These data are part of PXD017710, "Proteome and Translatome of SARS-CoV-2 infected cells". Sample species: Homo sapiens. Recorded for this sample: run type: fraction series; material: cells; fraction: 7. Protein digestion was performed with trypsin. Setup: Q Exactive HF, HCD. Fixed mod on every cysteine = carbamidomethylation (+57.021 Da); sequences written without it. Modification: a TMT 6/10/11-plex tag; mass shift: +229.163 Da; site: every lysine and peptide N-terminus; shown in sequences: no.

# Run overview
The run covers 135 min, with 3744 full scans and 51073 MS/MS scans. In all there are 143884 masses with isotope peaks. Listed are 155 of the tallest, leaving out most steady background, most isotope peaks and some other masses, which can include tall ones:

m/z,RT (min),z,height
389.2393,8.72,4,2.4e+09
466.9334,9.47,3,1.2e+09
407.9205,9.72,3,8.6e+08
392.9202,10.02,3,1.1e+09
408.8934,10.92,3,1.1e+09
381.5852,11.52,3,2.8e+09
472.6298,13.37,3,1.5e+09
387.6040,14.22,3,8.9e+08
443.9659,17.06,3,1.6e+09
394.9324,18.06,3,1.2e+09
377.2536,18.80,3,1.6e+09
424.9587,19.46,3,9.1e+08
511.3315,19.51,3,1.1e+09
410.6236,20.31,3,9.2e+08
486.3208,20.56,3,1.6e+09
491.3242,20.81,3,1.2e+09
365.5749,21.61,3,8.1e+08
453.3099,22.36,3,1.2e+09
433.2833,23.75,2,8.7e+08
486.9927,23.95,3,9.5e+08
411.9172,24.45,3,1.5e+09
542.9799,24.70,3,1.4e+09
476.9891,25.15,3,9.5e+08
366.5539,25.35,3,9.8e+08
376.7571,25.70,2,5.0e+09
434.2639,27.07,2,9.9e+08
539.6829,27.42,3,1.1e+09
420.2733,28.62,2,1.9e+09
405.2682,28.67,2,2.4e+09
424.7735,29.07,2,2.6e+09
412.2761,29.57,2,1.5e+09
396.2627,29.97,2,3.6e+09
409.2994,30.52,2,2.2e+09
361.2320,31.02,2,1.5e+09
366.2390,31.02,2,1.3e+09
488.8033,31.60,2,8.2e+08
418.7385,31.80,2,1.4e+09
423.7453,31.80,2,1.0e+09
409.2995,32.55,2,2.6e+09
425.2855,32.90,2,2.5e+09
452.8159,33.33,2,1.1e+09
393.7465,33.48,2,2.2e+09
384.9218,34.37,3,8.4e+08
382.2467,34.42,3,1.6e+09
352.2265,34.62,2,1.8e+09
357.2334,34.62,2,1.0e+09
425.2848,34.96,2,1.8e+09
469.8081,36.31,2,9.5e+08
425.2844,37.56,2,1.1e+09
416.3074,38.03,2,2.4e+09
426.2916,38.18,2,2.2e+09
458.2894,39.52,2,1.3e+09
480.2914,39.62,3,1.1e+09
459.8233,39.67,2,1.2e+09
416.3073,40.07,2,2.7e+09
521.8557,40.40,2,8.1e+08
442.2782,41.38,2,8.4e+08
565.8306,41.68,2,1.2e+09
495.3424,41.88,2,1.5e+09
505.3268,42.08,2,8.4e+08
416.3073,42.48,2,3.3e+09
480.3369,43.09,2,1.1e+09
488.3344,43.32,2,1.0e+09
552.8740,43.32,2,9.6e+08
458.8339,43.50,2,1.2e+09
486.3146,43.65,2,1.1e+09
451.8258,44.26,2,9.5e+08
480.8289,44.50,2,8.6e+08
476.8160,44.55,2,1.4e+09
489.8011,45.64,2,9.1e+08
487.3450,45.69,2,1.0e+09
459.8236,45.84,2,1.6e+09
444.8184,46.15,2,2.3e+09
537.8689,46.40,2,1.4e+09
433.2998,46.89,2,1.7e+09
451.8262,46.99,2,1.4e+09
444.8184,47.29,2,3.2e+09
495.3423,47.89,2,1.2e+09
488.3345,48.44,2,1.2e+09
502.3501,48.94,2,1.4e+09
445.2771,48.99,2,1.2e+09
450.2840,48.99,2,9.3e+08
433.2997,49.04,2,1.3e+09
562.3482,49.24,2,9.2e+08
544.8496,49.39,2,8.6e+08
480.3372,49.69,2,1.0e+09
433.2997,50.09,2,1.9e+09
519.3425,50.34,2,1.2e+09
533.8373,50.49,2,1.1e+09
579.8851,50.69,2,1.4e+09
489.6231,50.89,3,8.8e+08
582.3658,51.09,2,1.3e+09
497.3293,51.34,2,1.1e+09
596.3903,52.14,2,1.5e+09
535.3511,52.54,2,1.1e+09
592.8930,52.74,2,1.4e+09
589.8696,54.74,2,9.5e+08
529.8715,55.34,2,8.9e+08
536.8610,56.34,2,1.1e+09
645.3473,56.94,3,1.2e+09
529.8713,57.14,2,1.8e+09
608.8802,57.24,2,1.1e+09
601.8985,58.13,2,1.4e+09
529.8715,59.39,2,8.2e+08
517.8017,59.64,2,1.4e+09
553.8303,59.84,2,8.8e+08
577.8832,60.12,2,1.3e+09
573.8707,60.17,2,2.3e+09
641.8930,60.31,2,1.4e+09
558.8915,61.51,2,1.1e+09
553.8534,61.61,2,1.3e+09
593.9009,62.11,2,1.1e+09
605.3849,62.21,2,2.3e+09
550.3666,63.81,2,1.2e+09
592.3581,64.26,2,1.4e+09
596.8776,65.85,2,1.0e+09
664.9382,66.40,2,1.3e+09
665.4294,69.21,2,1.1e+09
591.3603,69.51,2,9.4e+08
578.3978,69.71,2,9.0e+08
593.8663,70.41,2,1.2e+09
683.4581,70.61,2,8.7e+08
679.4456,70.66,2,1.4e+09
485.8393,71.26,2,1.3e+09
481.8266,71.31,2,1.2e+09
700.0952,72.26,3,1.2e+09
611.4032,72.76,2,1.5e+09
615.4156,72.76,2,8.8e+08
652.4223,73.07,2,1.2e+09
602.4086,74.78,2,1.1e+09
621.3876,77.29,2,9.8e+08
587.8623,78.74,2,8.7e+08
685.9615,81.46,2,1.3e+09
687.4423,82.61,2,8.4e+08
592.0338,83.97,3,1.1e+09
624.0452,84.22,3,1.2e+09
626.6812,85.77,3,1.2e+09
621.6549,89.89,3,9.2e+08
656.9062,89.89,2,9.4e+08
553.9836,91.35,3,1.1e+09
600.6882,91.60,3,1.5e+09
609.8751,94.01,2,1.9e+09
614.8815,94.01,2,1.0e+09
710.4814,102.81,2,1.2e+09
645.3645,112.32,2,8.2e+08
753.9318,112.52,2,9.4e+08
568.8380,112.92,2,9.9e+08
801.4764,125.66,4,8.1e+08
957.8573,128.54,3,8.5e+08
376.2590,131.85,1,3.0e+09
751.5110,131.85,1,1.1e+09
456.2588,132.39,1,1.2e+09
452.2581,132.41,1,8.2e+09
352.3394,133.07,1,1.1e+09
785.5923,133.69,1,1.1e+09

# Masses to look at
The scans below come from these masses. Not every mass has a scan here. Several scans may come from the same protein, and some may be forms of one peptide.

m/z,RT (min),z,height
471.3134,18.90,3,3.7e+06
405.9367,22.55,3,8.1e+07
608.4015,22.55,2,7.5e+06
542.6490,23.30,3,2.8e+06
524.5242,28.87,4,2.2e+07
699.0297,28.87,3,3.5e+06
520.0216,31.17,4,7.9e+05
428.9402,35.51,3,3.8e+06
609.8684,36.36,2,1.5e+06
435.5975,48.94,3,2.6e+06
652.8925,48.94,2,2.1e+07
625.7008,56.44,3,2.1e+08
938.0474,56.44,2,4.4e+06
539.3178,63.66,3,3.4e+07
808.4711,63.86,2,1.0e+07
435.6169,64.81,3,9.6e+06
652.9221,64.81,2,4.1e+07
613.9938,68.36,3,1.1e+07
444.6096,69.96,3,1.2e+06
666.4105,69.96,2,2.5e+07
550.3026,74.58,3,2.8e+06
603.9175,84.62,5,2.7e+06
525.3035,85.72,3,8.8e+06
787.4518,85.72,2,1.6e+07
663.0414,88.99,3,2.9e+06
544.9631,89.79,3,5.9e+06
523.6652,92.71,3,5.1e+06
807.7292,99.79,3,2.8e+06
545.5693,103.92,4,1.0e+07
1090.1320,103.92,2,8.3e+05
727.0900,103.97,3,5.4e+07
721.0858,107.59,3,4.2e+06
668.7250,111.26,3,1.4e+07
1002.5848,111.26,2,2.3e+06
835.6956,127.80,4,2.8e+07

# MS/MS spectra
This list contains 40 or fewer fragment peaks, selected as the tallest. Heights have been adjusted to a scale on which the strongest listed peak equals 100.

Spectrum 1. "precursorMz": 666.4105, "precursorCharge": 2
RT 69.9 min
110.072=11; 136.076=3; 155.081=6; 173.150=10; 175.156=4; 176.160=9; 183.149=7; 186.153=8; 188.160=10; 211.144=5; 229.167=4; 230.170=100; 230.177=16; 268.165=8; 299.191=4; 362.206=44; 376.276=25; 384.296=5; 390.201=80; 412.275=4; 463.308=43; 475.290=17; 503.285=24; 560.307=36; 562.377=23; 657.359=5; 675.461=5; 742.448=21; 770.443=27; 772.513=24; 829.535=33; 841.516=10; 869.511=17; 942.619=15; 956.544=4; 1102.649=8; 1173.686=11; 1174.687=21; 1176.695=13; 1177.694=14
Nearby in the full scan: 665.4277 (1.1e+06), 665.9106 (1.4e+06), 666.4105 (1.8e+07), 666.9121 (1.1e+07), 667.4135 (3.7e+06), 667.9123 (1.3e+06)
Peptide matches:
- CLGPLVSK	0.99
From: Cullin-associated NEDD8-dissociated protein 1 (CAND1, Q86VP6)
Annotated peaks: 155.081 GP internal | 183.149 PL-CO internal | 211.144 PL internal | 230.170 whole tag | 268.165 LGP internal | 362.206 a1+ | 376.276 y1+ | 390.201 b1+ | 463.308 y2+ | 475.290 a2+ | 503.285 b2+ | 560.307 b3+ | 562.377 y3+ | 657.359 b4+ | 675.461 y4+ | 742.448 a5+ | 770.443 b5+ | 772.513 y5+ | 829.535 y6+ | 841.516 a6+ | 869.511 b6+ | 942.619 y7+ | 956.544 b7+

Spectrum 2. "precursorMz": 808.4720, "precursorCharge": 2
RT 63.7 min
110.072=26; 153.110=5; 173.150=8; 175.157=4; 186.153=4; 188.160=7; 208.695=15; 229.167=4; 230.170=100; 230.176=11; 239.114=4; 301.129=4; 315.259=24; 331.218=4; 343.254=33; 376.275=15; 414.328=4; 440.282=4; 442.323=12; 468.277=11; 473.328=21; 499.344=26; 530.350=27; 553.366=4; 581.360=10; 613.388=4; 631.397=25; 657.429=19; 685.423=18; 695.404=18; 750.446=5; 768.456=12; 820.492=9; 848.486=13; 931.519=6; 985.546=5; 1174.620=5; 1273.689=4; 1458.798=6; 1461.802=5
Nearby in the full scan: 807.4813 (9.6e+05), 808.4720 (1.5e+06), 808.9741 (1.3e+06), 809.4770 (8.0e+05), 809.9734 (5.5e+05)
Peptide matches:
- IVGWYHTGPK	0.99
From: 26S proteasome non-ATPase regulatory subunit 7 (PSMD7, P51665)
Annotated peaks: 110.072 immonium H | 230.170 whole tag | 239.114 HT internal | 301.129 YH internal | 315.259 a1+ | 343.254 b1+ | 376.275 y1+ | 414.328 a2+ | 442.323 b2+ | 473.328 y2+ | 499.344 b3+ | 530.350 y3+ | 613.388 y4-H2O+ | 631.397 y4+ | 657.429 a4+ | 685.423 b4+ | 750.446 y5-H2O+ | 768.456 y5+ | 820.492 a5+ | 848.486 b5+ | 931.519 y6+ | 985.546 b6+ | 1174.620 y8+ | 1273.689 y9+

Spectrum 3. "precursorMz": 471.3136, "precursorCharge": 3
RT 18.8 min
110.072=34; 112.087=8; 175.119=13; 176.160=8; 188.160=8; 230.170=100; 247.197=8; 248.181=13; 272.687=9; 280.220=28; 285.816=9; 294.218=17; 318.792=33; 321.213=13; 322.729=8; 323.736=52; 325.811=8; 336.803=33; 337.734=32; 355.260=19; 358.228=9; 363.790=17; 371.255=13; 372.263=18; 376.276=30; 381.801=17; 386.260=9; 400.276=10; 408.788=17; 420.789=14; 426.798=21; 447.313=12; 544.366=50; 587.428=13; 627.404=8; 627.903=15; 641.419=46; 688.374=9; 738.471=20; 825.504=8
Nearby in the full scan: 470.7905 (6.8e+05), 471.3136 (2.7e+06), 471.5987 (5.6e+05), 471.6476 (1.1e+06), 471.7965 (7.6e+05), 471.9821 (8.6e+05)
Peptide matches:
- KSPPPAK	0.99
From: NAD-dependent protein deacetylase sirtuin-2 (SIRT2, Q8IXJ6)
Annotated peaks: 230.170 whole tag | 272.687 y3++ | 294.218 b1++ | 321.213 y4++ | 337.734 b2++ | 376.276 y1+ | 386.260 b3++ | 447.313 y2+ | 544.366 y3+ | 587.428 b1+ | 641.419 y4+ | 738.471 y5+ | 825.504 y6+

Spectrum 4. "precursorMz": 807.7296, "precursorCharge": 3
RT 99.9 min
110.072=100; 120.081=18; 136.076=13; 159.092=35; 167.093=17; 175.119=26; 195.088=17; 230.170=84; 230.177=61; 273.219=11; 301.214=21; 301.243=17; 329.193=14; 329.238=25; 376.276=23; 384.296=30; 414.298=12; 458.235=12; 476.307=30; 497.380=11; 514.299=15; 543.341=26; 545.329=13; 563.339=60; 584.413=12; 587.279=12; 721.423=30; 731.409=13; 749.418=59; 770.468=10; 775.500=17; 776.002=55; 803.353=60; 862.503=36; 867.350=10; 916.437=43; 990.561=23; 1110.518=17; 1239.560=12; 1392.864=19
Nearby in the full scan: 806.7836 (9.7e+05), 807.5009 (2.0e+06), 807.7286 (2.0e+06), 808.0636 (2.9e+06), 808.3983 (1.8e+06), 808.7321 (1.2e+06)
Peptide matches:
- VFSWLQQEGHLSEEEM(+15.99)AR	0.90
From: Trifunctional purine biosynthetic protein adenosine-3 (GART, P22102)
Annotated peaks: 110.072 immonium H | 120.081 immonium F | 159.092 immonium W | 167.093 GH-CO internal | 175.119 y1+ | 195.088 GH internal | 230.170 whole tag | 301.243 a1+ | 329.193 y3-CH4SO+ | 329.238 b1+ | 458.235 y4-CH4SO+ | 476.307 b2+ | 545.329 b3-H2O+ | 563.339 b3+ | 587.279 y5-CH4SO+ | 721.423 a4+ | 731.409 b4-H2O+ | 749.418 b4+ | 803.353 y7-CH4SO+ | 862.503 b5+ | 867.350 y7+ | 916.437 y8-CH4SO+ | 990.561 b6+ | 1110.518 y10-CH4SO+ | 1239.560 y11-CH4SO+

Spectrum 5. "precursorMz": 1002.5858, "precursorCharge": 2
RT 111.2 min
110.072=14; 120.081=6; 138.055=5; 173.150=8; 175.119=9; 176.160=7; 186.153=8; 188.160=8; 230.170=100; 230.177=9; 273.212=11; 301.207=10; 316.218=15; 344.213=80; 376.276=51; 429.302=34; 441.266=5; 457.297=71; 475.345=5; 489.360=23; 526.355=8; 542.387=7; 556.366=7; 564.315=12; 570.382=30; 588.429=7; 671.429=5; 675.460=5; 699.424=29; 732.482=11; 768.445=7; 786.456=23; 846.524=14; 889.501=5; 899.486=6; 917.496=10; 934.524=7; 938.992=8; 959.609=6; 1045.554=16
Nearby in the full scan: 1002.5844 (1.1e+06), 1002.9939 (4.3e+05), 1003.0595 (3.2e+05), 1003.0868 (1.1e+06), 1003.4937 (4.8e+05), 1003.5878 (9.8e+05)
Peptide matches:
- NLIESMQINGSVLK	0.99
From: Trifunctional purine biosynthetic protein adenosine-3 (GART, P22102)
Annotated peaks: 230.170 whole tag | 316.218 a1+ | 344.213 b1+ | 376.276 y1+ | 429.302 a2+ | 457.297 b2+ | 489.360 y2+ | 542.387 a3+ | 570.382 b3+ | 588.429 y3+ | 671.429 a4+ | 675.460 y4+ | 699.424 b4+ | 732.482 y5+ | 768.445 b5-H2O+ | 786.456 b5+ | 846.524 y6+ | 889.501 a6+ | 899.486 b6-H2O+ | 917.496 b6+ | 959.609 y7+ | 1045.554 b7+

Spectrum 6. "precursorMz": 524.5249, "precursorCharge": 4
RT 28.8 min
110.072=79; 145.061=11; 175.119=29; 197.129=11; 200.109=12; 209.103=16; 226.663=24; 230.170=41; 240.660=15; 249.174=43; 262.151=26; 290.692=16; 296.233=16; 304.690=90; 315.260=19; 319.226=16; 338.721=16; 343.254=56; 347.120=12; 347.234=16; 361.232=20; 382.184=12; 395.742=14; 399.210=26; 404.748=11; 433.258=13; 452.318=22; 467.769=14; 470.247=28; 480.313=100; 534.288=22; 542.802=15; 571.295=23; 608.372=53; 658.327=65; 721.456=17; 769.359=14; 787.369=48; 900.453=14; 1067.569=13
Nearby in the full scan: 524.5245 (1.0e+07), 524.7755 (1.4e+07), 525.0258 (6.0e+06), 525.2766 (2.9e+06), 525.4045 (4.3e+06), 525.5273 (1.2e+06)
Peptide matches:
- LHQLSGSDQLESTAHSR	0.99
From: C-Jun-amino-terminal kinase-interacting protein 4 (SPAG9, O60271)
Annotated peaks: 110.072 immonium H | 145.061 SG internal | 175.119 y1+ | 200.109 y3++ | 209.103 AH internal | 230.170 whole tag | 240.660 b2++ | 262.151 y2+ | 304.690 b3++ | 315.260 a1+ | 343.254 b1+ | 347.120 SGSD internal | 361.232 b4++ | 382.184 y3-NH3+ | 395.742 b5-H2O++ | 399.210 y3+ | 404.748 b5++ | 433.258 b6++ | 452.318 a2+ | 467.769 b7-H2O++ | 470.247 y4+ | 480.313 b2+ | 534.288 b8++ | 571.295 y5+ | 608.372 b3+ | 658.327 y6+ | 721.456 b4+ | 769.359 y7-H2O+ | 787.369 y7+ | 900.453 y8+ | 1067.569 b8+

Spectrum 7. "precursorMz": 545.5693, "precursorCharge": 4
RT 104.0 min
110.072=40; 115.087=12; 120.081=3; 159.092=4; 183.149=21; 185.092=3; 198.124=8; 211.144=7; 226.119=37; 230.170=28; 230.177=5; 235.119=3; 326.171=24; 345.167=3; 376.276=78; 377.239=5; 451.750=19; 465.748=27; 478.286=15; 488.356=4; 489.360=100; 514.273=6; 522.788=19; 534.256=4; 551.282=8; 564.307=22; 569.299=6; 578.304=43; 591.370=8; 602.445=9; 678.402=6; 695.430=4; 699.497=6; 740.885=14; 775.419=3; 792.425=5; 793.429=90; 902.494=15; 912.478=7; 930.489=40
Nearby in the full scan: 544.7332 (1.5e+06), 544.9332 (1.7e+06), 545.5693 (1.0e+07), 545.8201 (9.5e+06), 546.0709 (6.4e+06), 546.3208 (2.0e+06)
Peptide matches:
- FTISDHPQPIDPLLK	0.99
From: Cullin-associated NEDD8-dissociated protein 1 (CAND1, Q86VP6)
Annotated peaks: 110.072 immonium H | 120.081 immonium F | 183.149 PI-CO internal | 198.124 PQ-CO internal | 211.144 PI internal | 226.119 PQ internal | 230.170 whole tag | 235.119 HP internal | 326.171 PID internal | 376.276 y1+ | 377.239 b1+ | 465.748 b6++ | 478.286 b2+ | 489.360 y2+ | 514.273 b7++ | 551.282 PQPID internal | 569.299 b8-H2O++ | 578.304 b8++ | 591.370 b3+ | 602.445 y3+ | 678.402 b4+ | 699.497 y4+ | 740.885 b11++ | 775.419 b5-H2O+ | 793.429 b5+ | 902.494 b14++ | 912.478 b6-H2O+ | 930.489 b6+

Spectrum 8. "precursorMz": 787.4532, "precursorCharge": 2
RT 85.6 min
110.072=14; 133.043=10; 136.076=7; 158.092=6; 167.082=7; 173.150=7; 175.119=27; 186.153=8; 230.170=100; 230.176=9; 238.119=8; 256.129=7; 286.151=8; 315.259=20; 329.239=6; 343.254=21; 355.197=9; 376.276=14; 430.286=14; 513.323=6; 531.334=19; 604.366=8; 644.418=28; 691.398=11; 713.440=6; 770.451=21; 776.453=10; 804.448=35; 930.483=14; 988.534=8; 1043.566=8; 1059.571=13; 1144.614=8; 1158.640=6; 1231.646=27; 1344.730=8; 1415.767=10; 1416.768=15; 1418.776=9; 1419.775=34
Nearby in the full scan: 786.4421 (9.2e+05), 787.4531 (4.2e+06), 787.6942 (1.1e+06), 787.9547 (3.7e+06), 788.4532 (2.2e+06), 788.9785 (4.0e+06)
Peptide matches:
- LSTLCPSAVLQR	0.99
From: Cullin-associated NEDD8-dissociated protein 1 (CAND1, Q86VP6)
Annotated peaks: 133.043 immonium C(cam) | 158.092 y1-NH3+ | 175.119 y1+ | 230.170 whole tag | 238.119 PSA-H2O internal | 256.129 PSA internal | 286.151 y2-NH3+ | 315.259 a1+ | 343.254 b1+ | 355.197 PSAV internal | 430.286 b2+ | 513.323 b3-H2O+ | 531.334 b3+ | 644.418 b4+ | 770.451 y7+ | 776.453 a5+ | 804.448 b5+ | 930.483 y8+ | 988.534 b7+ | 1043.566 y9+ | 1059.571 b8+ | 1144.614 y10+ | 1158.640 b9+ | 1231.646 y11+

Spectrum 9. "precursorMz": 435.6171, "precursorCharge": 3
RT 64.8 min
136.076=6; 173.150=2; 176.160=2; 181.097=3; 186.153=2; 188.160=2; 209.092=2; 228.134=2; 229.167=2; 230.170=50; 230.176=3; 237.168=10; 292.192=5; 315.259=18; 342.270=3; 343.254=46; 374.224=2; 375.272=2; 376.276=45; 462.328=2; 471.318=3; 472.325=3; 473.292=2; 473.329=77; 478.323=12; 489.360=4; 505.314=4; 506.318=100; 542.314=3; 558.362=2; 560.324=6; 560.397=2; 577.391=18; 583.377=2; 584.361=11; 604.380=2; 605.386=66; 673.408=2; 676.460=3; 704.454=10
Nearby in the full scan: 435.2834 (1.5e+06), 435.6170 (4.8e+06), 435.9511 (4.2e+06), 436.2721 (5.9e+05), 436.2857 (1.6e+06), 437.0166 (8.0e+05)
Peptide matches:
- IYVVQPK	0.99
From: C-Jun-amino-terminal kinase-interacting protein 4 (SPAG9, O60271)
Annotated peaks: 136.076 immonium Y | 228.134 VQ internal | 230.170 whole tag | 237.168 y2++ | 315.259 a1+ | 343.254 b1+ | 376.276 y1+ | 473.329 y2+ | 478.323 a2+ | 506.318 b2+ | 577.391 a3+ | 583.377 y3-H2O+ | 584.361 y3-NH3+ | 605.386 b3+ | 676.460 a4+ | 704.454 b4+

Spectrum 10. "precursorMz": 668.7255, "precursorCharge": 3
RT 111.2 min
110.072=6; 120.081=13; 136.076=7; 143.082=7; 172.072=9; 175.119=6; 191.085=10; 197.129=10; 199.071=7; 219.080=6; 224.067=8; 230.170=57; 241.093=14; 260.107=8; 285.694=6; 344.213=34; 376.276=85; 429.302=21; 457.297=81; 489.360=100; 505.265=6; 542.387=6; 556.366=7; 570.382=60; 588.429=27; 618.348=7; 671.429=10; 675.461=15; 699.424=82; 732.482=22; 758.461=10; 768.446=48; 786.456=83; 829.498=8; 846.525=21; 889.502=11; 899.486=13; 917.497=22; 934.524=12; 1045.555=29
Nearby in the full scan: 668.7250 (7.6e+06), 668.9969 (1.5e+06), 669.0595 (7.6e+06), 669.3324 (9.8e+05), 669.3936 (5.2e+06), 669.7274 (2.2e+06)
Same neutral mass as scan 5, in a different charge state and at about the same time. The peaks in common include that scan's b6+, b7+, y1+, y2+, y3+, y4+, y5+ and y6+.
Peptide matches:
- NLIESMQINGSVLK	0.99
From: Trifunctional purine biosynthetic protein adenosine-3 (GART, P22102)
Annotated peaks: 172.072 NG internal | 191.085 SM-CO internal | 219.080 SM internal | 230.170 whole tag | 260.107 MQ internal | 344.213 b1+ | 376.276 y1+ | 429.302 a2+ | 457.297 b2+ | 489.360 y2+ | 542.387 a3+ | 570.382 b3+ | 588.429 y3+ | 671.429 a4+ | 675.461 y4+ | 699.424 b4+ | 732.482 y5+ | 758.461 a5+ | 768.446 b5-H2O+ | 786.456 b5+ | 829.498 y6-NH3+ | 846.525 y6+ | 889.502 a6+ | 899.486 b6-H2O+ | 917.497 b6+ | 1045.555 b7+

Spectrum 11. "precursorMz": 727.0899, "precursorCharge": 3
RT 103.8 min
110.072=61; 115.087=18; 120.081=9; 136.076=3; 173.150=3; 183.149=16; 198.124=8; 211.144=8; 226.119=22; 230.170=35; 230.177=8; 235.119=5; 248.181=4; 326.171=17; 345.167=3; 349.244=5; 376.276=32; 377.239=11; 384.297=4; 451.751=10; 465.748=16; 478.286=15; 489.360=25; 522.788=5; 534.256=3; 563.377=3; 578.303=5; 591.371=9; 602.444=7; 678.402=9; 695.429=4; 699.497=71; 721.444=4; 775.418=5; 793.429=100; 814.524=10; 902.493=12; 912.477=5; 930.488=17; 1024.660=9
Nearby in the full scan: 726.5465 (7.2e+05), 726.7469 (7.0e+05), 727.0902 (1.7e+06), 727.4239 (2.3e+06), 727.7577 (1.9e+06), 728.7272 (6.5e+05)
The same neutral mass as scan 7, in a different charge state and at about the same time. Recurring here: that scan's b6+, b6++, b8++, b14++, y1+, y2+, y3+ and y4+.
Peptide matches:
- FTISDHPQPIDPLLK	0.99
From: Cullin-associated NEDD8-dissociated protein 1 (CAND1, Q86VP6)
Annotated peaks: 110.072 immonium H | 120.081 immonium F | 183.149 PI-CO internal | 198.124 PQ-CO internal | 211.144 PI internal | 226.119 PQ internal | 230.170 whole tag | 235.119 HP internal | 326.171 PID internal | 349.244 a1+ | 376.276 y1+ | 377.239 b1+ | 465.748 b6++ | 478.286 b2+ | 489.360 y2+ | 563.377 a3+ | 578.303 b8++ | 591.371 b3+ | 602.444 y3+ | 678.402 b4+ | 699.497 y4+ | 775.418 b5-H2O+ | 793.429 b5+ | 814.524 y5+ | 902.493 b14++ | 912.477 b6-H2O+ | 930.488 b6+ | 1024.660 y7+

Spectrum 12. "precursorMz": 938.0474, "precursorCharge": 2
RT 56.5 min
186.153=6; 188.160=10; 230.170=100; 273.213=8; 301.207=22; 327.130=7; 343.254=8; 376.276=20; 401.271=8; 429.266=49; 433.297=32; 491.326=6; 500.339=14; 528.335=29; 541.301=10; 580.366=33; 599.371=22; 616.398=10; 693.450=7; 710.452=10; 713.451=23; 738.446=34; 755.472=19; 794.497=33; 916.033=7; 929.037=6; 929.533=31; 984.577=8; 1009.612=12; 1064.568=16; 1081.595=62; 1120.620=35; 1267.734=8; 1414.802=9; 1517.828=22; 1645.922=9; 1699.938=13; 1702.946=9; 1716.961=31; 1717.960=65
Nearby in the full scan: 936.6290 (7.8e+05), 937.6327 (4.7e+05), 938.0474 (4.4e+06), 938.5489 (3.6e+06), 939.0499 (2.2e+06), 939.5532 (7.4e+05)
Peptide matches:
- AQVARPGGDTIFGK	0.99
From: Adenosine 5'-monophosphoramidase HINT1 (HINT1, P49773)
Annotated peaks: 230.170 whole tag | 273.213 a1+ | 301.207 b1+ | 327.130 PGGD internal | 376.276 y1+ | 401.271 a2+ | 429.266 b2+ | 433.297 y2+ | 500.339 a3+ | 528.335 b3+ | 541.301 b9++ | 580.366 y3+ | 599.371 b4+ | 693.450 y4+ | 738.446 b5-NH3+ | 755.472 b5+ | 794.497 y5+ | 929.037 prec-H2O++ | 929.533 prec-NH3++ | 1064.568 b9-NH3+ | 1081.595 b9+ | 1120.620 y9+

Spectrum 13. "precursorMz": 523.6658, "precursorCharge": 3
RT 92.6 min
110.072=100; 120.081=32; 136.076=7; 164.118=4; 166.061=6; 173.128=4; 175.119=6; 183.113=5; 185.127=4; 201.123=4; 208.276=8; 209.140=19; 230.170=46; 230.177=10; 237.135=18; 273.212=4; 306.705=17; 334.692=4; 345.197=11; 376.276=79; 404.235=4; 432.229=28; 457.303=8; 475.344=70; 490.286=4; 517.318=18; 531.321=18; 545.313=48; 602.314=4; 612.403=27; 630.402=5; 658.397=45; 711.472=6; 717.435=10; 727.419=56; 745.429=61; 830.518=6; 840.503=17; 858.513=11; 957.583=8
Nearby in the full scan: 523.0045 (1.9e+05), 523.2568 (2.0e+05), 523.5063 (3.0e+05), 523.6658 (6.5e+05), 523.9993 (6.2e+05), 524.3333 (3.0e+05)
Peptide matches:
- DSILSIVHVK	0.99
From: C-Jun-amino-terminal kinase-interacting protein 4 (SPAG9, O60271)
Annotated peaks: 110.072 immonium H | 173.128 SI-CO internal | 183.113 SI-H2O internal | 201.123 SI internal | 209.140 VH-CO internal | 230.170 whole tag | 237.135 VH internal | 306.705 y3++ | 345.197 b1+ | 376.276 y1+ | 404.235 a2+ | 432.229 b2+ | 475.344 y2+ | 517.318 a3+ | 545.313 b3+ | 612.403 y3+ | 630.402 a4+ | 658.397 b4+ | 711.472 y4+ | 717.435 a5+ | 727.419 b5-H2O+ | 745.429 b5+ | 830.518 a6+ | 840.503 b6-H2O+ | 858.513 b6+ | 957.583 b7+

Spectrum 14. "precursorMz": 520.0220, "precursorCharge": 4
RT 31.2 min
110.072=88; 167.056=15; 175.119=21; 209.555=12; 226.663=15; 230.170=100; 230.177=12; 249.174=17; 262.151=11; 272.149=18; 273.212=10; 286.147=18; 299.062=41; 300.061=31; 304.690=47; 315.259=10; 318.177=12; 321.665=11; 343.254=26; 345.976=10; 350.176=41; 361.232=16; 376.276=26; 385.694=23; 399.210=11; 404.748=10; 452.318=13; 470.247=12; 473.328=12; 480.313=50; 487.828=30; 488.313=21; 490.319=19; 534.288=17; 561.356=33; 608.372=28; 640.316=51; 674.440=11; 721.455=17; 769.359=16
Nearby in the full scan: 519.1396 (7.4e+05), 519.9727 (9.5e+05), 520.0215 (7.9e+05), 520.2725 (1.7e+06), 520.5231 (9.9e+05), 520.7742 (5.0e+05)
Relative to scan 6, the neutral mass is about 18.01 Da lighter. Recurring here: that scan's b4+, b4++, b5++, b8++, y1+, y2+, y3+ and y4+. Shifted by that mass: that scan's y6+ to 640.316, y7+ to 769.359.
Peptide matches:
- LHQLSGSDQLES(-18.01)TAHSR	0.70
- LHQLSGSDQLEST(-18.01)AHSR	0.20
The peaks do not settle the modification site.
From: C-Jun-amino-terminal kinase-interacting protein 4 (SPAG9, O60271)
Annotated peaks under the best match: 110.072 immonium H | 175.119 y1+ | 230.170 whole tag | 262.151 y2+ | 304.690 b3++ | 315.259 a1+ | 343.254 b1+ | 361.232 b4++ | 399.210 y3+ | 404.748 b5++ | 452.318 a2+ | 470.247 y4+ | 480.313 b2+ | 534.288 b8++ | 608.372 b3+ | 640.316 y6+ | 721.455 b4+ | 769.359 y7+

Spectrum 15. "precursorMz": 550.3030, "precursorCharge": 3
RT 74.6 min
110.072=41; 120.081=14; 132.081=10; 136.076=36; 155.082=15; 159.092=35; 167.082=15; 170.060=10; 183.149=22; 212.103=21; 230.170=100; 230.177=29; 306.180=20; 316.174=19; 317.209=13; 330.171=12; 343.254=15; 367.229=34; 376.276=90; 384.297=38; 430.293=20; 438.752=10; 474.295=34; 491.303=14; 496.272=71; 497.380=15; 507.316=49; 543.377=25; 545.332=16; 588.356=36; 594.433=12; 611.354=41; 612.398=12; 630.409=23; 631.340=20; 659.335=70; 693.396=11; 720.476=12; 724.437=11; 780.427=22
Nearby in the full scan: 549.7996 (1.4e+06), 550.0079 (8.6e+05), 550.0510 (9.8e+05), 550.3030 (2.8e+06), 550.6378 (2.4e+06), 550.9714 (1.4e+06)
Peptide matches:
- HEYPLSWMK	0.99
From: NAD-dependent protein deacetylase sirtuin-2 (SIRT2, Q8IXJ6)
Annotated peaks: 110.072 immonium H | 136.076 immonium Y | 159.092 immonium W | 230.170 whole tag | 330.171 b3++ | 367.229 b1+ | 376.276 y1+ | 496.272 b2+ | 507.316 y2+ | 631.340 a3+ | 659.335 b3+ | 693.396 y3+ | 780.427 y4+

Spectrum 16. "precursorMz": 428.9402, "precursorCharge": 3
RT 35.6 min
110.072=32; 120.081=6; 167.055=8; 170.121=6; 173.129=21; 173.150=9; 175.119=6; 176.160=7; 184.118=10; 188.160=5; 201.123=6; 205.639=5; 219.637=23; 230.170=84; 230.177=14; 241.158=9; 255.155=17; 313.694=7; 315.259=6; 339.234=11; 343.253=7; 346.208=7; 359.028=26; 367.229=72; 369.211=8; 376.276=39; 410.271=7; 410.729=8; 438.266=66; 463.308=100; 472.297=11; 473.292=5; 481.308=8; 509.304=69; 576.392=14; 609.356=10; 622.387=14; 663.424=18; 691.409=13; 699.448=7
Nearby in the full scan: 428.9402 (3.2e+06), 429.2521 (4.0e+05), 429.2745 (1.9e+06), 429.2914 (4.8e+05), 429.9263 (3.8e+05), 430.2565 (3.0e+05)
Peptide matches:
- HAALSLSK	0.99
From: Integrin-linked kinase-associated serine/threonine phosphatase 2C (ILKAP, Q9H0C8)
Annotated peaks: 110.072 immonium H | 173.129 LS-CO internal | 184.118 b1++ | 201.123 LS internal | 219.637 b2++ | 230.170 whole tag | 255.155 b3++ | 339.234 a1+ | 346.208 b5-H2O++ | 367.229 b1+ | 376.276 y1+ | 410.271 a2+ | 438.266 b2+ | 463.308 y2+ | 481.308 a3+ | 509.304 b3+ | 576.392 y3+ | 622.387 b4+ | 663.424 y4+ | 691.409 b5-H2O+

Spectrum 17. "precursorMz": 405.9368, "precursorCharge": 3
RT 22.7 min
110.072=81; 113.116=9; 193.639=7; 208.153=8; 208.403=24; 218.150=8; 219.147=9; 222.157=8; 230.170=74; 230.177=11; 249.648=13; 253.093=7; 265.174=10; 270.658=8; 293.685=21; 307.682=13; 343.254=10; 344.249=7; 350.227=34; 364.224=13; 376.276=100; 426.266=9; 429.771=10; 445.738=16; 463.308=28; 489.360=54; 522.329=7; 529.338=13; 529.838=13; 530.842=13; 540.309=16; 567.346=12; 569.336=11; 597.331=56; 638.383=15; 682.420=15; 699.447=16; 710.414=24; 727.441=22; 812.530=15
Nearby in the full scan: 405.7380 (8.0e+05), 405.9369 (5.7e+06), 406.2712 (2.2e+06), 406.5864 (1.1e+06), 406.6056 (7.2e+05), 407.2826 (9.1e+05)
Peptide matches:
- RGNGLIK	0.98
From: Small ribosomal subunit protein uS9 (RPS16, P62249)
Annotated peaks: 193.639 b1++ | 230.170 whole tag | 270.658 b3-NH3++ | 307.682 b4++ | 364.224 b5++ | 376.276 y1+ | 426.266 b2-NH3+ | 489.360 y2+ | 529.338 a3+ | 540.309 b3-NH3+ | 597.331 b4-NH3+ | 699.447 a5+ | 710.414 b5-NH3+ | 727.441 b5+

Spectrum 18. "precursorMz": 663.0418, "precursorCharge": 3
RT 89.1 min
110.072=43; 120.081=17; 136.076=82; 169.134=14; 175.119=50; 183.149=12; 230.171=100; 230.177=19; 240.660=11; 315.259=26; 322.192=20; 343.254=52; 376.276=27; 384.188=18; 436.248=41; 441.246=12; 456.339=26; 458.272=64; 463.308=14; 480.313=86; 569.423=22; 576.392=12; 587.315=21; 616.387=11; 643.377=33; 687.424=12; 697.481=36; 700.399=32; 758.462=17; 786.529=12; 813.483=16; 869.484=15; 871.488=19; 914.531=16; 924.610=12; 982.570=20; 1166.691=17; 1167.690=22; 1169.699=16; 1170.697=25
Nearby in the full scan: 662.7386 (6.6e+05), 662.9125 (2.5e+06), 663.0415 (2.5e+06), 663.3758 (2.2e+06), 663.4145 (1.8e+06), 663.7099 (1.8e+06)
Peptide matches:
- IHYLDTTTLIEPVSR	0.99
From: Adapter molecule crk (CRK, P46108)
Annotated peaks: 110.072 immonium H | 136.076 immonium Y | 175.119 y1+ | 230.171 whole tag | 240.660 b2++ | 315.259 a1+ | 322.192 b3++ | 343.254 b1+ | 436.248 b5++ | 441.246 y4-NH3+ | 458.272 y4+ | 480.313 b2+ | 587.315 y5+ | 643.377 b3+ | 700.399 y6+ | 813.483 y7+ | 871.488 b5+ | 914.531 y8+
Likely interfering peptide: TLTAAAVSGAQPILSK, 3+, precursor 662.74. Ions: 376.276 y1+ | 463.308 y2+ | 576.392 y3+ | 616.387 b4+ | 687.424 b5+ | 758.462 b6+ | 786.529 y5+

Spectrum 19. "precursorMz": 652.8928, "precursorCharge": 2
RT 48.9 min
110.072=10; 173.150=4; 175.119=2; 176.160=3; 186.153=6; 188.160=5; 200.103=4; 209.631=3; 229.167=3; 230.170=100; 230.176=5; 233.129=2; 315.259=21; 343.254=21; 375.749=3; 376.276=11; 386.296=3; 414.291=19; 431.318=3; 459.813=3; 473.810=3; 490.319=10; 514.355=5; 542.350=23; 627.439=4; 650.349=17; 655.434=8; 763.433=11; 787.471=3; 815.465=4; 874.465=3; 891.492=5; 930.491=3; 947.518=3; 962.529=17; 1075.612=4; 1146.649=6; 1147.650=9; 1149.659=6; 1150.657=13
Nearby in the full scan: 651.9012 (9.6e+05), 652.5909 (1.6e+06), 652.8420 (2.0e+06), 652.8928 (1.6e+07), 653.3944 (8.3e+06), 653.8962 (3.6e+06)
Peptide matches:
- IAQLCNK	0.99
From: Trifunctional purine biosynthetic protein adenosine-3 (GART, P22102)
Annotated peaks: 200.103 AQ internal | 230.170 whole tag | 315.259 a1+ | 343.254 b1+ | 376.276 y1+ | 386.296 a2+ | 414.291 b2+ | 490.319 y2+ | 514.355 a3+ | 542.350 b3+ | 627.439 a4+ | 650.349 y3+ | 655.434 b4+ | 763.433 y4+ | 787.471 a5+ | 815.465 b5+ | 874.465 y5-NH3+ | 891.492 y5+ | 962.529 y6+

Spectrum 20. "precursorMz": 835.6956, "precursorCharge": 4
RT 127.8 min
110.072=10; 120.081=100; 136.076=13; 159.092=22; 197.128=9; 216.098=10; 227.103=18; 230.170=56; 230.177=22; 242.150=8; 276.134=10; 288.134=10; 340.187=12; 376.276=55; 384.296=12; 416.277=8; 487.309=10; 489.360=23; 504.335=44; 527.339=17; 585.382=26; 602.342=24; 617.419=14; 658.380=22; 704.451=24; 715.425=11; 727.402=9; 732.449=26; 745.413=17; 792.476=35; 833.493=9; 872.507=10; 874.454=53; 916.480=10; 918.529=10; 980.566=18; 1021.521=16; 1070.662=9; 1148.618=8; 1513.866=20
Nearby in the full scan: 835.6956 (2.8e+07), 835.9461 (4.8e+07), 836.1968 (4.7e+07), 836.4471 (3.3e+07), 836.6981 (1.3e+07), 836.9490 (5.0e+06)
Peptide matches:
- SPLMSEFQSQISSNPELAAIFESIQK	0.90
From: Cullin-associated NEDD8-dissociated protein 1 (CAND1, Q86VP6)
Annotated peaks: 120.081 immonium F | 216.098 QS internal | 227.103 PE internal | 230.170 whole tag | 242.150 QI internal | 276.134 FQ internal | 340.187 PEL internal | 376.276 y1+ | 487.309 y2-NH3+ | 504.335 y2+ | 527.339 b3+ | 617.419 y3+ | 658.380 b4+ | 704.451 y4+ | 727.402 b5-H2O+ | 745.413 b5+ | 833.493 y5+ | 874.454 b6+ | 980.566 y6+ | 1021.521 b7+

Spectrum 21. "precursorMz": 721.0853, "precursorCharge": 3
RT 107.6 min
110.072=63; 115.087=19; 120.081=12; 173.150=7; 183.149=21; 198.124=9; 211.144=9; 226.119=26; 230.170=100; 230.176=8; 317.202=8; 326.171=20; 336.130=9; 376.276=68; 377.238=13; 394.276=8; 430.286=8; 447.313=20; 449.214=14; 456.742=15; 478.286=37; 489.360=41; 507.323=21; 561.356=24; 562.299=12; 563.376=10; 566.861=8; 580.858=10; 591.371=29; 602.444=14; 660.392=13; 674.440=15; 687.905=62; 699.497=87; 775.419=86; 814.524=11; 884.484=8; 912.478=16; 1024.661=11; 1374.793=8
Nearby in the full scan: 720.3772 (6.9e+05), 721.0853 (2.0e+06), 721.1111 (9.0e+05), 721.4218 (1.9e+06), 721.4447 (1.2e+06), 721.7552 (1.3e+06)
Against scan 11, the neutral mass is about 18.01 Da lighter. Shared peaks include scan 11's b2+, b3+, y1+, y2+, y3+, y4+, y5+ and y7+. Moved by the same mass, divided by the ion's charge: that scan's b4+ to 660.392, b5+ to 775.419, b6+ to 912.478, b6++ to 456.742.
Peptide matches:
- FTIS(-18.01)DHPQPIDPLLK	0.85
From: Cullin-associated NEDD8-dissociated protein 1 (CAND1, Q86VP6)
Annotated peaks: 110.072 immonium H | 120.081 immonium F | 183.149 PI-CO internal | 198.124 PQ-CO internal | 211.144 PI internal | 226.119 PQ internal | 230.170 whole tag | 326.171 PID internal | 376.276 y1+ | 377.238 b1+ | 456.742 b6++ | 478.286 b2+ | 489.360 y2+ | 563.376 a3+ | 591.371 b3+ | 602.444 y3+ | 660.392 b4+ | 699.497 y4+ | 775.419 b5+ | 814.524 y5+ | 884.484 b14-H2O++ | 912.478 b6+ | 1024.661 y7+

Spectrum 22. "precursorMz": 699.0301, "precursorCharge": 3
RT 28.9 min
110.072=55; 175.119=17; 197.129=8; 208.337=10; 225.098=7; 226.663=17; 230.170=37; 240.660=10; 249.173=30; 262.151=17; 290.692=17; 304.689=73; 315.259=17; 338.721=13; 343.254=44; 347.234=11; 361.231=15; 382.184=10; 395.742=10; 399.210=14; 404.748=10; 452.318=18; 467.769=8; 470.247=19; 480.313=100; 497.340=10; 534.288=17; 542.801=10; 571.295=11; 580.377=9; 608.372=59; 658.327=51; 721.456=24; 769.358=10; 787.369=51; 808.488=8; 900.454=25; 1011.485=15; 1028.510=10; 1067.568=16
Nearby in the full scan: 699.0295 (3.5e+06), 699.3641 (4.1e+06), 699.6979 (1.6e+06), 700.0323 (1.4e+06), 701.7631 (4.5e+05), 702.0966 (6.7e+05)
Same neutral mass as scan 6, in a different charge state and at about the same time. Recurring here: that scan's y1+, y2+, y3+, y4+, y5+, y6+, y7+ and y8+.
Peptide matches:
- LHQLSGSDQLESTAHSR	0.99
From: C-Jun-amino-terminal kinase-interacting protein 4 (SPAG9, O60271)
Annotated peaks: 110.072 immonium H | 175.119 y1+ | 225.098 HS internal | 230.170 whole tag | 240.660 b2++ | 262.151 y2+ | 304.689 b3++ | 315.259 a1+ | 343.254 b1+ | 361.231 b4++ | 382.184 y3-NH3+ | 395.742 b5-H2O++ | 399.210 y3+ | 404.748 b5++ | 452.318 a2+ | 467.769 b7-H2O++ | 470.247 y4+ | 480.313 b2+ | 534.288 b8++ | 571.295 y5+ | 580.377 a3+ | 608.372 b3+ | 658.327 y6+ | 721.456 b4+ | 769.358 y7-H2O+ | 787.369 y7+ | 808.488 b5+ | 900.454 y8+ | 1011.485 y9-NH3+ | 1028.510 y9+ | 1067.568 b8+

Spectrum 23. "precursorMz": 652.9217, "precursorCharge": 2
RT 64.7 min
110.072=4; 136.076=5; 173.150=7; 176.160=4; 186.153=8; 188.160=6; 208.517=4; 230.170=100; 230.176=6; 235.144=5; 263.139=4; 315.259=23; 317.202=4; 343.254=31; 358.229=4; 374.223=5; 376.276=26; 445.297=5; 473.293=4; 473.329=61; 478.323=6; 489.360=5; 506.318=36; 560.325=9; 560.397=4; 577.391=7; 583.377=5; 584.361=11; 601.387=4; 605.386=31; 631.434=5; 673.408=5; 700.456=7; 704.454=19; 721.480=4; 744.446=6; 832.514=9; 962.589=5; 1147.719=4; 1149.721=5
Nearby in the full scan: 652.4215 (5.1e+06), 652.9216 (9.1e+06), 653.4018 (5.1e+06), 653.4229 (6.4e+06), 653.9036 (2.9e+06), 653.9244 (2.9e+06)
Same neutral mass as scan 9, in a different charge state and at about the same time. Shared peaks include that scan's b1+, b2+, b3+, b4+, y1+ and y2+.
Peptide matches:
- IYVVQPK	0.99
From: C-Jun-amino-terminal kinase-interacting protein 4 (SPAG9, O60271)
Annotated peaks: 136.076 immonium Y | 230.170 whole tag | 235.144 YV-CO internal | 263.139 YV internal | 315.259 a1+ | 343.254 b1+ | 376.276 y1+ | 473.329 y2+ | 478.323 a2+ | 506.318 b2+ | 577.391 a3+ | 583.377 y3-H2O+ | 584.361 y3-NH3+ | 601.387 y3+ | 605.386 b3+ | 700.456 y4+ | 704.454 b4+ | 832.514 b5+ | 962.589 y6+
Likely interfering peptide: SGVSLAALK, 2+, precursor 652.42. Ions: 374.223 b2+ | 473.293 b3+ | 489.360 y2+ | 560.325 b4+ | 560.397 y3+ | 631.434 y4+ | 673.408 b5+ | 744.446 b6+

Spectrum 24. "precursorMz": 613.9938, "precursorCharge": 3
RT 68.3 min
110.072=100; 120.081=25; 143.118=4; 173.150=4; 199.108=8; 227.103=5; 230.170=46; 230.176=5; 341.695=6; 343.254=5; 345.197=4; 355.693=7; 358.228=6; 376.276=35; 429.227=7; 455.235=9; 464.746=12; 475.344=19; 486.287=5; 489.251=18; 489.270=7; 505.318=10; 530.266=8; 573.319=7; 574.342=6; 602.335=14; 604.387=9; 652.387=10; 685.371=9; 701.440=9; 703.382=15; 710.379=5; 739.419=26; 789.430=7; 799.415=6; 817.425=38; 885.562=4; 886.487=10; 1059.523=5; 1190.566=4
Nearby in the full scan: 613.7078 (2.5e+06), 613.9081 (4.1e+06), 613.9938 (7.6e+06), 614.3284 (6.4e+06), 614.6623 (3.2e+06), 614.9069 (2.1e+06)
Peptide matches:
- N(+0.98)GSLTNHFSFEK	0.99
From: Trifunctional purine biosynthetic protein adenosine-3 (GART, P22102)
Annotated peaks: 110.072 immonium H | 120.081 immonium F | 230.170 whole tag | 345.197 b1+ | 376.276 y1+ | 489.251 b3+ | 505.318 y2+ | 574.342 a4+ | 602.335 b4+ | 652.387 y3+ | 685.371 b5-H2O+ | 703.382 b5+ | 739.419 y4+ | 789.430 a6+ | 799.415 b6-H2O+ | 817.425 b6+ | 886.487 y5+

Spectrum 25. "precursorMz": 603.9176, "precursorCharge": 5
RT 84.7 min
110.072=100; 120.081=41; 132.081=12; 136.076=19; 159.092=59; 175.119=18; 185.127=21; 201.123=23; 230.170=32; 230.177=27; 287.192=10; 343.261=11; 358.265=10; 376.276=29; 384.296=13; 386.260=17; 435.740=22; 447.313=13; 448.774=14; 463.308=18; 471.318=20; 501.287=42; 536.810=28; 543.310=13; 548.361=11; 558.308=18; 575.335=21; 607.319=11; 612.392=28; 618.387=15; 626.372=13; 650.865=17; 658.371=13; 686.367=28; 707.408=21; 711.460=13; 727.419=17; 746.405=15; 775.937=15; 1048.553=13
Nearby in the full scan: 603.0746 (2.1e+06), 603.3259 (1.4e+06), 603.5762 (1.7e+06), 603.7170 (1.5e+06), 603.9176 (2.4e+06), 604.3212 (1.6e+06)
Peptide matches:
- GVDGQWDLSNYHLLDLGRPHHSIR picked at isotope +1	0.90
From: C-Jun-amino-terminal kinase-interacting protein 4 (SPAG9, O60271)
Annotated peaks: 110.072 immonium H | 136.076 immonium Y | 159.092 immonium W | 175.119 y1+ | 201.123 LS internal | 230.170 whole tag | 287.192 b1+ | 358.265 a2+ | 386.260 b2+ | 501.287 b3+ | 536.810 y9++ | 558.308 b4+ | 650.865 y11++ | 658.371 a5+ | 686.367 b5+ | 707.408 y12++ | 746.405 y6+ | 775.937 y13++

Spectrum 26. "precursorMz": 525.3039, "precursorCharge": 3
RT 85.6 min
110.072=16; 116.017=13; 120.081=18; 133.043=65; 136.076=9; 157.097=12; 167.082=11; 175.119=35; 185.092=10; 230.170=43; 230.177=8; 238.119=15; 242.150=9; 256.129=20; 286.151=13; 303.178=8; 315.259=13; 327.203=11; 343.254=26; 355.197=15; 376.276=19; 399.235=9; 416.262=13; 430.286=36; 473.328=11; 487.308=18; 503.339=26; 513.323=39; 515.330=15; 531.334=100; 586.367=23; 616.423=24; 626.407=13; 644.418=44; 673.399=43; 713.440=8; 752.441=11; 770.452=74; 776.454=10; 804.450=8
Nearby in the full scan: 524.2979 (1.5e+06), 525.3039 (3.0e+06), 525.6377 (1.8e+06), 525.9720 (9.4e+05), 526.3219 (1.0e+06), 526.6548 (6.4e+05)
The same neutral mass as scan 8, in a different charge state and at about the same time. Shared peaks include that scan's b1+, b2+, b3+, b4+, b5+, y1+ and y7+.
Peptide matches:
- LSTLCPSAVLQR	0.99
From: Cullin-associated NEDD8-dissociated protein 1 (CAND1, Q86VP6)
Annotated peaks: 133.043 immonium C(cam) | 157.097 PS-CO internal | 167.082 PS-H2O internal | 175.119 y1+ | 185.092 PS internal | 230.170 whole tag | 238.119 PSA-H2O internal | 242.150 LQ internal | 256.129 PSA internal | 286.151 y2-NH3+ | 303.178 y2+ | 315.259 a1+ | 343.254 b1+ | 355.197 PSAV internal | 399.235 y3-NH3+ | 416.262 y3+ | 430.286 b2+ | 503.339 a3+ | 513.323 b3-H2O+ | 515.330 y4+ | 531.334 b3+ | 586.367 y5+ | 616.423 a4+ | 626.407 b4-H2O+ | 644.418 b4+ | 673.399 y6+ | 752.441 y7-H2O+ | 770.452 y7+ | 776.454 a5+ | 804.450 b5+

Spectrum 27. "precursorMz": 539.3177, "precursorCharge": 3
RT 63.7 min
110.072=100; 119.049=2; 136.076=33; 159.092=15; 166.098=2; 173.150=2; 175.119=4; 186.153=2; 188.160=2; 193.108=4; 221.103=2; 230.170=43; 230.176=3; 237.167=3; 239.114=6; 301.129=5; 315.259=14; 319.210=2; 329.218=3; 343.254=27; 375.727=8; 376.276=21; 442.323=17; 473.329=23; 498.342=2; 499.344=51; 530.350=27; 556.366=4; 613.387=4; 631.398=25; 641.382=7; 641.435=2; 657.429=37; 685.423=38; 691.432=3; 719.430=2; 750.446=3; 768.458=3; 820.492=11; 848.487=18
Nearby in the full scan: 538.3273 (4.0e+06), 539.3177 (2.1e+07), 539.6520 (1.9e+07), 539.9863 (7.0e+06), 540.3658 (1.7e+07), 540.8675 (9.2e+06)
The same neutral mass as scan 2, at another charge and at about the same time. Recurring here: that scan's b3+, b4+, b5+, y1+, y2+, y3+, y4+ and y5+.
Peptide matches:
- IVGWYHTGPK	0.99
From: 26S proteasome non-ATPase regulatory subunit 7 (PSMD7, P51665)
Annotated peaks: 110.072 immonium H | 136.076 immonium Y | 159.092 immonium W | 221.103 HT-H2O internal | 230.170 whole tag | 237.167 y2++ | 239.114 HT internal | 301.129 YH internal | 315.259 a1+ | 343.254 b1+ | 375.727 y5-H2O++ | 376.276 y1+ | 442.323 b2+ | 473.329 y2+ | 499.344 b3+ | 530.350 y3+ | 613.387 y4-H2O+ | 631.398 y4+ | 657.429 a4+ | 685.423 b4+ | 750.446 y5-H2O+ | 768.458 y5+ | 820.492 a5+ | 848.487 b5+

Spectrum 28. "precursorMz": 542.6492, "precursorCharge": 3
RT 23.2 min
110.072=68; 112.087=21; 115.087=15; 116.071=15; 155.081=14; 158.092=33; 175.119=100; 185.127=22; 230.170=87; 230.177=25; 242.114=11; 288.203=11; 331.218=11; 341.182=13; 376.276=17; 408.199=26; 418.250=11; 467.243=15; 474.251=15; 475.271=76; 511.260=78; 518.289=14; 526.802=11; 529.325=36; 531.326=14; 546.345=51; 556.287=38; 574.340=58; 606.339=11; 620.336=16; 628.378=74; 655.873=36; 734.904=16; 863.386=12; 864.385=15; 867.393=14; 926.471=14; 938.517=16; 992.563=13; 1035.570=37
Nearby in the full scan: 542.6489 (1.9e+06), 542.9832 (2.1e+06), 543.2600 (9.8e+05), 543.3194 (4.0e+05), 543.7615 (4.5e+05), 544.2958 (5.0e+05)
Peptide matches:
- TSGVPGNRPGSVIR	0.99
From: C-Jun-amino-terminal kinase-interacting protein 4 (SPAG9, O60271)
Annotated peaks: 112.087 immonium R-NH3 | 155.081 PG internal | 158.092 y1-NH3+ | 175.119 y1+ | 230.170 whole tag | 242.114 PGS internal | 288.203 y2+ | 331.218 b1+ | 341.182 SGVP internal | 418.250 b2+ | 475.271 b3+ | 518.289 y10-NH3++ | 526.802 y10++ | 531.326 y5+ | 546.345 a4+ | 574.340 b4+ | 620.336 b11++ | 628.378 y6+ | 938.517 y9-NH3+ | 1035.570 y10-NH3+

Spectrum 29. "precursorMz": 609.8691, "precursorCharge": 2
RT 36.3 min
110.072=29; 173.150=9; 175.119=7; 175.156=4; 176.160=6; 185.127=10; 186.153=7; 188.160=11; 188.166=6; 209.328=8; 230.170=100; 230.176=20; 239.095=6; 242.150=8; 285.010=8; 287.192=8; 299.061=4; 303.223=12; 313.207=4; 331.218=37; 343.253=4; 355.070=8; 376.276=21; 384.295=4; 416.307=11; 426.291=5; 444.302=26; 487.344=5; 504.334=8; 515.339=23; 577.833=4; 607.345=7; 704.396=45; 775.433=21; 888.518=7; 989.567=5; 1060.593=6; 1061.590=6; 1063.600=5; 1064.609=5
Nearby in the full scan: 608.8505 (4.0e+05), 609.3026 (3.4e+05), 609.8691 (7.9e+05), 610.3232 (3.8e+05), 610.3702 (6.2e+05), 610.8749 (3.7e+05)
Peptide matches: no confident match

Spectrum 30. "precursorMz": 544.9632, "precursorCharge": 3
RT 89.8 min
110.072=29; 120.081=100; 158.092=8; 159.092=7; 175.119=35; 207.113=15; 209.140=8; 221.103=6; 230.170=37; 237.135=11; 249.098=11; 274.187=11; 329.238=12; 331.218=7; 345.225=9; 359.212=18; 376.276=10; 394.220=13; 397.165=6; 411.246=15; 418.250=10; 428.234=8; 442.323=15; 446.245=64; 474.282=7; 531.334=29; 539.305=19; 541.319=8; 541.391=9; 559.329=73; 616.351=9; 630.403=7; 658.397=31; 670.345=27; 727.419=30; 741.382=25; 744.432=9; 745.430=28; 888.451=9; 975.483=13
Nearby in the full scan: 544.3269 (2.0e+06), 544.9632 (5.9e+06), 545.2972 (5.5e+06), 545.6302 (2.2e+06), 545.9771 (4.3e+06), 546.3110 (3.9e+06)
Peptide matches:
- ESLVSFAMQHVR	0.99
From: DnaJ homolog subfamily C member 10 (DNAJC10, Q8IXB1)
Annotated peaks: 110.072 immonium H | 120.081 immonium F | 158.092 y1-NH3+ | 175.119 y1+ | 209.140 HV-CO internal | 230.170 whole tag | 237.135 HV internal | 274.187 y2+ | 331.218 a1+ | 359.212 b1+ | 394.220 y3-NH3+ | 397.165 MQH internal | 411.246 y3+ | 418.250 a2+ | 428.234 b2-H2O+ | 446.245 b2+ | 531.334 a3+ | 539.305 y4+ | 541.319 b3-H2O+ | 559.329 b3+ | 630.403 a4+ | 658.397 b4+ | 670.345 y5+ | 727.419 b5-H2O+ | 741.382 y6+ | 745.430 b5+ | 888.451 y7+ | 975.483 y8+

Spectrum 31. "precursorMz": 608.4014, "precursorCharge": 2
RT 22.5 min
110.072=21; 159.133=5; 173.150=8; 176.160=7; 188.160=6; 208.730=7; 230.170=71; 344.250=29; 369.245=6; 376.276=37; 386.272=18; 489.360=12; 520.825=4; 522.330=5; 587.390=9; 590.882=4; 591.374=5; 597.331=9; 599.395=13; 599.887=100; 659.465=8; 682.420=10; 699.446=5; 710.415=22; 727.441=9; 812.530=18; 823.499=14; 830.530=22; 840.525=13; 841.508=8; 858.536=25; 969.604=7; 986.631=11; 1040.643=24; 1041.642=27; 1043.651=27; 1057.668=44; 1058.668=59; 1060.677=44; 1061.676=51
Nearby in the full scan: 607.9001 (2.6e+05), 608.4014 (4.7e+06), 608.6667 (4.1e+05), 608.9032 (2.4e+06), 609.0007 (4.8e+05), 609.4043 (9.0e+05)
The same neutral mass as scan 17, at another charge and at about the same time. Shared peaks include that scan's b5+, y1+ and y2+.
Peptide matches:
- RGNGLIK	0.95
From: Small ribosomal subunit protein uS9 (RPS16, P62249)
Annotated peaks: 230.170 whole tag | 376.276 y1+ | 386.272 b1+ | 489.360 y2+ | 597.331 b4-NH3+ | 599.395 prec-H2O++ | 599.887 prec-NH3++ | 659.465 y4+ | 699.446 a5+ | 710.415 b5-NH3+ | 727.441 b5+ | 812.530 a6+ | 823.499 b6-NH3+ | 830.530 y6+ | 840.525 b6+

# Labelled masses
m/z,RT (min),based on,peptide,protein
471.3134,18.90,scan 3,KSPPPAK,SIRT2
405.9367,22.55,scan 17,RGNGLIK,RPS16
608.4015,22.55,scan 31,RGNGLIK,RPS16
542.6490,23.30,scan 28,TSGVPGNRPGSVIR,SPAG9
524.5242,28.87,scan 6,LHQLSGSDQLESTAHSR,SPAG9
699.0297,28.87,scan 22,LHQLSGSDQLESTAHSR,SPAG9
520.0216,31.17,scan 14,LHQLSGSDQLES(-18.01)TAHSR (site uncertain),SPAG9
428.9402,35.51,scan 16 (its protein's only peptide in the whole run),HAALSLSK,ILKAP (rests on one peptide)
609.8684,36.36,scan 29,unlabelled,-
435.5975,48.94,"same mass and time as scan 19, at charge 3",IAQLCNK,GART
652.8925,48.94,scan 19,IAQLCNK,GART
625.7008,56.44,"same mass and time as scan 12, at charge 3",AQVARPGGDTIFGK,HINT1
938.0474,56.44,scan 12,AQVARPGGDTIFGK,HINT1
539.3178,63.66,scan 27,IVGWYHTGPK,PSMD7
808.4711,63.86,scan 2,IVGWYHTGPK,PSMD7
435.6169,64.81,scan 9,IYVVQPK,SPAG9
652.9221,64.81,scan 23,IYVVQPK,SPAG9
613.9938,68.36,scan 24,N(+0.98)GSLTNHFSFEK,GART
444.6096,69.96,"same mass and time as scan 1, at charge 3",CLGPLVSK,CAND1
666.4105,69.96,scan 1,CLGPLVSK,CAND1
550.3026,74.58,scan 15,HEYPLSWMK,SIRT2
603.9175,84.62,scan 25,GVDGQWDLSNYHLLDLGRPHHSIR picked at isotope +1,SPAG9
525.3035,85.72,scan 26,LSTLCPSAVLQR,CAND1
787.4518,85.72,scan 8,LSTLCPSAVLQR,CAND1
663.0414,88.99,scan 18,IHYLDTTTLIEPVSR,CRK
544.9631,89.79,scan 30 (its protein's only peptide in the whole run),ESLVSFAMQHVR,DNAJC10 (rests on one peptide)
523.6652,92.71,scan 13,DSILSIVHVK,SPAG9
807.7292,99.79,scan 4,VFSWLQQEGHLSEEEM(+15.99)AR,GART
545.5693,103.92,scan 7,FTISDHPQPIDPLLK,CAND1
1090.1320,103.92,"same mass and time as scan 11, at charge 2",FTISDHPQPIDPLLK,CAND1
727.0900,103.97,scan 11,FTISDHPQPIDPLLK,CAND1
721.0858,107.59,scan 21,FTIS(-18.01)DHPQPIDPLLK,CAND1
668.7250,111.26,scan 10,NLIESMQINGSVLK,GART
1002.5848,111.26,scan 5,NLIESMQINGSVLK,GART
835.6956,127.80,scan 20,SPLMSEFQSQISSNPELAAIFESIQK,CAND1

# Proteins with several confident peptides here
- Scans 1, 7, 8, 11, 20, 21 and 26: 4 peptides of Cullin-associated NEDD8-dissociated protein 1 (CAND1, Q86VP6). These scans cover residues 71-78, 991-1005, 1130-1141 and 1192-1217 of its 1230 residues.
- Scans 3 and 15: 2 peptides of NAD-dependent protein deacetylase sirtuin-2 (SIRT2, Q8IXJ6). These scans cover residues 202-210 and 371-377 of its 389 residues.
- Scans 4, 5, 10, 19 and 24: 4 peptides of Trifunctional purine biosynthetic protein adenosine-3 (GART, P22102). These scans cover residues 502-508, 712-729 and 780-805 of its 1010 residues.
- Scans 6, 9, 13, 14, 22, 23, 25 and 28: 5 peptides of C-Jun-amino-terminal kinase-interacting protein 4 (SPAG9, O60271). These scans cover residues 179-195, 1001-1010, 1028-1051, 1068-1074 and 1178-1191 of its 1321 residues.